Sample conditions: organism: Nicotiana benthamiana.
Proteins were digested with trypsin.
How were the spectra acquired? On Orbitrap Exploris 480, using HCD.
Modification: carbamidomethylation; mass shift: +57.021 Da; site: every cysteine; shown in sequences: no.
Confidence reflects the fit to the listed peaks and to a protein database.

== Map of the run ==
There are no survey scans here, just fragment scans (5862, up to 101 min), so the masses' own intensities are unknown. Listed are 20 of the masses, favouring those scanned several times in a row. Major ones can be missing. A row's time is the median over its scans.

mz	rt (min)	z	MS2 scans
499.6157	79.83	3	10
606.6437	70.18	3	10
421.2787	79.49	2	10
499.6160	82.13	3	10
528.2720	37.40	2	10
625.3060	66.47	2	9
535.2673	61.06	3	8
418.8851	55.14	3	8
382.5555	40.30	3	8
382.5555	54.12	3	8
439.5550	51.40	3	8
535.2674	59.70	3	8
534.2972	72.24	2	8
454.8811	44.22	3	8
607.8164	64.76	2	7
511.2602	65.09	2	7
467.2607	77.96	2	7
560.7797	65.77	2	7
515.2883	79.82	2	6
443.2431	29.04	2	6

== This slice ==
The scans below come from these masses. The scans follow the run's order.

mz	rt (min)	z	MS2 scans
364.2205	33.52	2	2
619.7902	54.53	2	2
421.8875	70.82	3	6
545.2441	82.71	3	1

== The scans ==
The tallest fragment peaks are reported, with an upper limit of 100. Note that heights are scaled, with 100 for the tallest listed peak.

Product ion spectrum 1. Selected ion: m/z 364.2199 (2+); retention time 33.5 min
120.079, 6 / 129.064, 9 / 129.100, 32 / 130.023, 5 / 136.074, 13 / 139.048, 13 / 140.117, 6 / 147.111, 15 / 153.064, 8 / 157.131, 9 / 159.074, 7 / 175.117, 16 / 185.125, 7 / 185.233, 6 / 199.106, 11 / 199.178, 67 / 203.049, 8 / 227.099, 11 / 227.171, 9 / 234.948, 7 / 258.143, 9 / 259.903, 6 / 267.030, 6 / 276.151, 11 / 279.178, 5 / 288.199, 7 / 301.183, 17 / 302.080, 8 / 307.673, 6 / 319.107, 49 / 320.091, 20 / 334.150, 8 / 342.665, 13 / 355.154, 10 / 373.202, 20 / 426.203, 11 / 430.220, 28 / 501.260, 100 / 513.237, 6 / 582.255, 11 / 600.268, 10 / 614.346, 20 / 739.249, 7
Ion assignments: none made
Call: no peptide assigned

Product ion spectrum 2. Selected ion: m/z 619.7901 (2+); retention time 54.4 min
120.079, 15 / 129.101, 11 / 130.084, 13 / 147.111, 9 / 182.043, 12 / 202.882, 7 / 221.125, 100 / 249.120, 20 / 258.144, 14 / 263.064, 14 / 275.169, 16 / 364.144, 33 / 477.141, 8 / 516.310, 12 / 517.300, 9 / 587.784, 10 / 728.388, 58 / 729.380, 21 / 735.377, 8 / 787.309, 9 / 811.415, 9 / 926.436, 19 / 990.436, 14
Ion assignments: 147.111 is y1, 275.169 is y2, 516.310 is y5, 728.388 is y7, 990.436 is y9, 249.120 is b2, 364.144 is b3, 129.101 is y1-H2O, 130.084 is y1-NH3, 258.144 is y2-NH3, 811.415 is y8-CH4SO, 221.125 is a2, 587.784 is parent-CH4SO 2+, 263.064 is DM(ox) internal, 120.079 is imm(F)
Call: TFDM(ox)PDGAIQK [99%]

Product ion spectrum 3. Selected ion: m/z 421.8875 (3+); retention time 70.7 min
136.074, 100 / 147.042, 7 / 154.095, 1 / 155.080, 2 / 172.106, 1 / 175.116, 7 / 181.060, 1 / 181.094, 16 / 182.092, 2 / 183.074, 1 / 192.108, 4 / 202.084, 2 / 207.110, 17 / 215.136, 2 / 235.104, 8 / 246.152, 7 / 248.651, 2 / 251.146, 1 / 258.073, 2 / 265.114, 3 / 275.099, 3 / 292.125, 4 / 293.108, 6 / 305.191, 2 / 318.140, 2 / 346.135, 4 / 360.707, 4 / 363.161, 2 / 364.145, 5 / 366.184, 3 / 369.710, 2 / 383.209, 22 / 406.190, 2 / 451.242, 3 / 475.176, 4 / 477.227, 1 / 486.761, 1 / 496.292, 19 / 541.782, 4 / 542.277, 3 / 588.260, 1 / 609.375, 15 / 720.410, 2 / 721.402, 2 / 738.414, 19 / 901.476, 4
Ion assignments: 175.116 is y1, 246.152 is y2, 383.209 is y3, 192.108 is y3 2+, 496.292 is y4, 248.651 is y4 2+, 609.375 is y5, 305.191 is y5 2+, 738.414 is y6, 369.710 is y6 2+, 901.476 is y7, 451.242 is y7 2+, 486.761 is y8 2+, 292.125 is b2, 363.161 is b3, 366.184 is y3-NH3, 720.410 is y6-H2O, 360.707 is y6-H2O 2+, 541.782 is y9-H2O 2+, 542.277 is y9-NH3 2+, 275.099 is b2-NH3, 346.135 is b3-NH3, 207.110 is AY-CO internal, 235.104 is AY internal, 251.146 is IH internal, 265.114 is YE-CO internal, 293.108 is YE internal, 364.145 is AYE internal, 406.190 is YEL internal, 477.227 is AYEL internal, 136.074 is imm(Y)
Call: YQAYELIHAR [99%]

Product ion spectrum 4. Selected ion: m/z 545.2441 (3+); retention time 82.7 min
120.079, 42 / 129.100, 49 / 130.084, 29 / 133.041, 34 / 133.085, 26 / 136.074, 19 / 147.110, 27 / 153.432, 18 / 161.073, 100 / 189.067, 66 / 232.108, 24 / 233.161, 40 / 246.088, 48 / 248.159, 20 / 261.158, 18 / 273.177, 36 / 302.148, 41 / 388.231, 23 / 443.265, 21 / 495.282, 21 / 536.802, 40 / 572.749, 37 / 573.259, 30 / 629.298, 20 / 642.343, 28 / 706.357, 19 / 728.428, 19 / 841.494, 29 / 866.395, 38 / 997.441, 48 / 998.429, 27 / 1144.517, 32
Ion assignments: 147.110 is y1, 706.357 is y6, 866.395 is y7, 997.441 is y8, 1144.517 is y9, 572.749 is y9 2+, 629.298 is y10 2+, 189.067 is b2, 246.088 is b3, 129.100 is y1-H2O, 130.084 is y1-NH3, 161.073 is a2, 233.161 is IF-CO internal, 261.158 is IF internal, 302.148 is GMI internal, 120.079 is imm(F), 133.041 is imm(C(cam))
Call: GMGMIFMCNSETKK [99%]

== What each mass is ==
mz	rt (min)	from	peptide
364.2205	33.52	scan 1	no label
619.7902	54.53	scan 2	TFDM(ox)PDGAIQK
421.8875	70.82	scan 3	YQAYELIHAR
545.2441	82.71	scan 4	GMGMIFMCNSETKK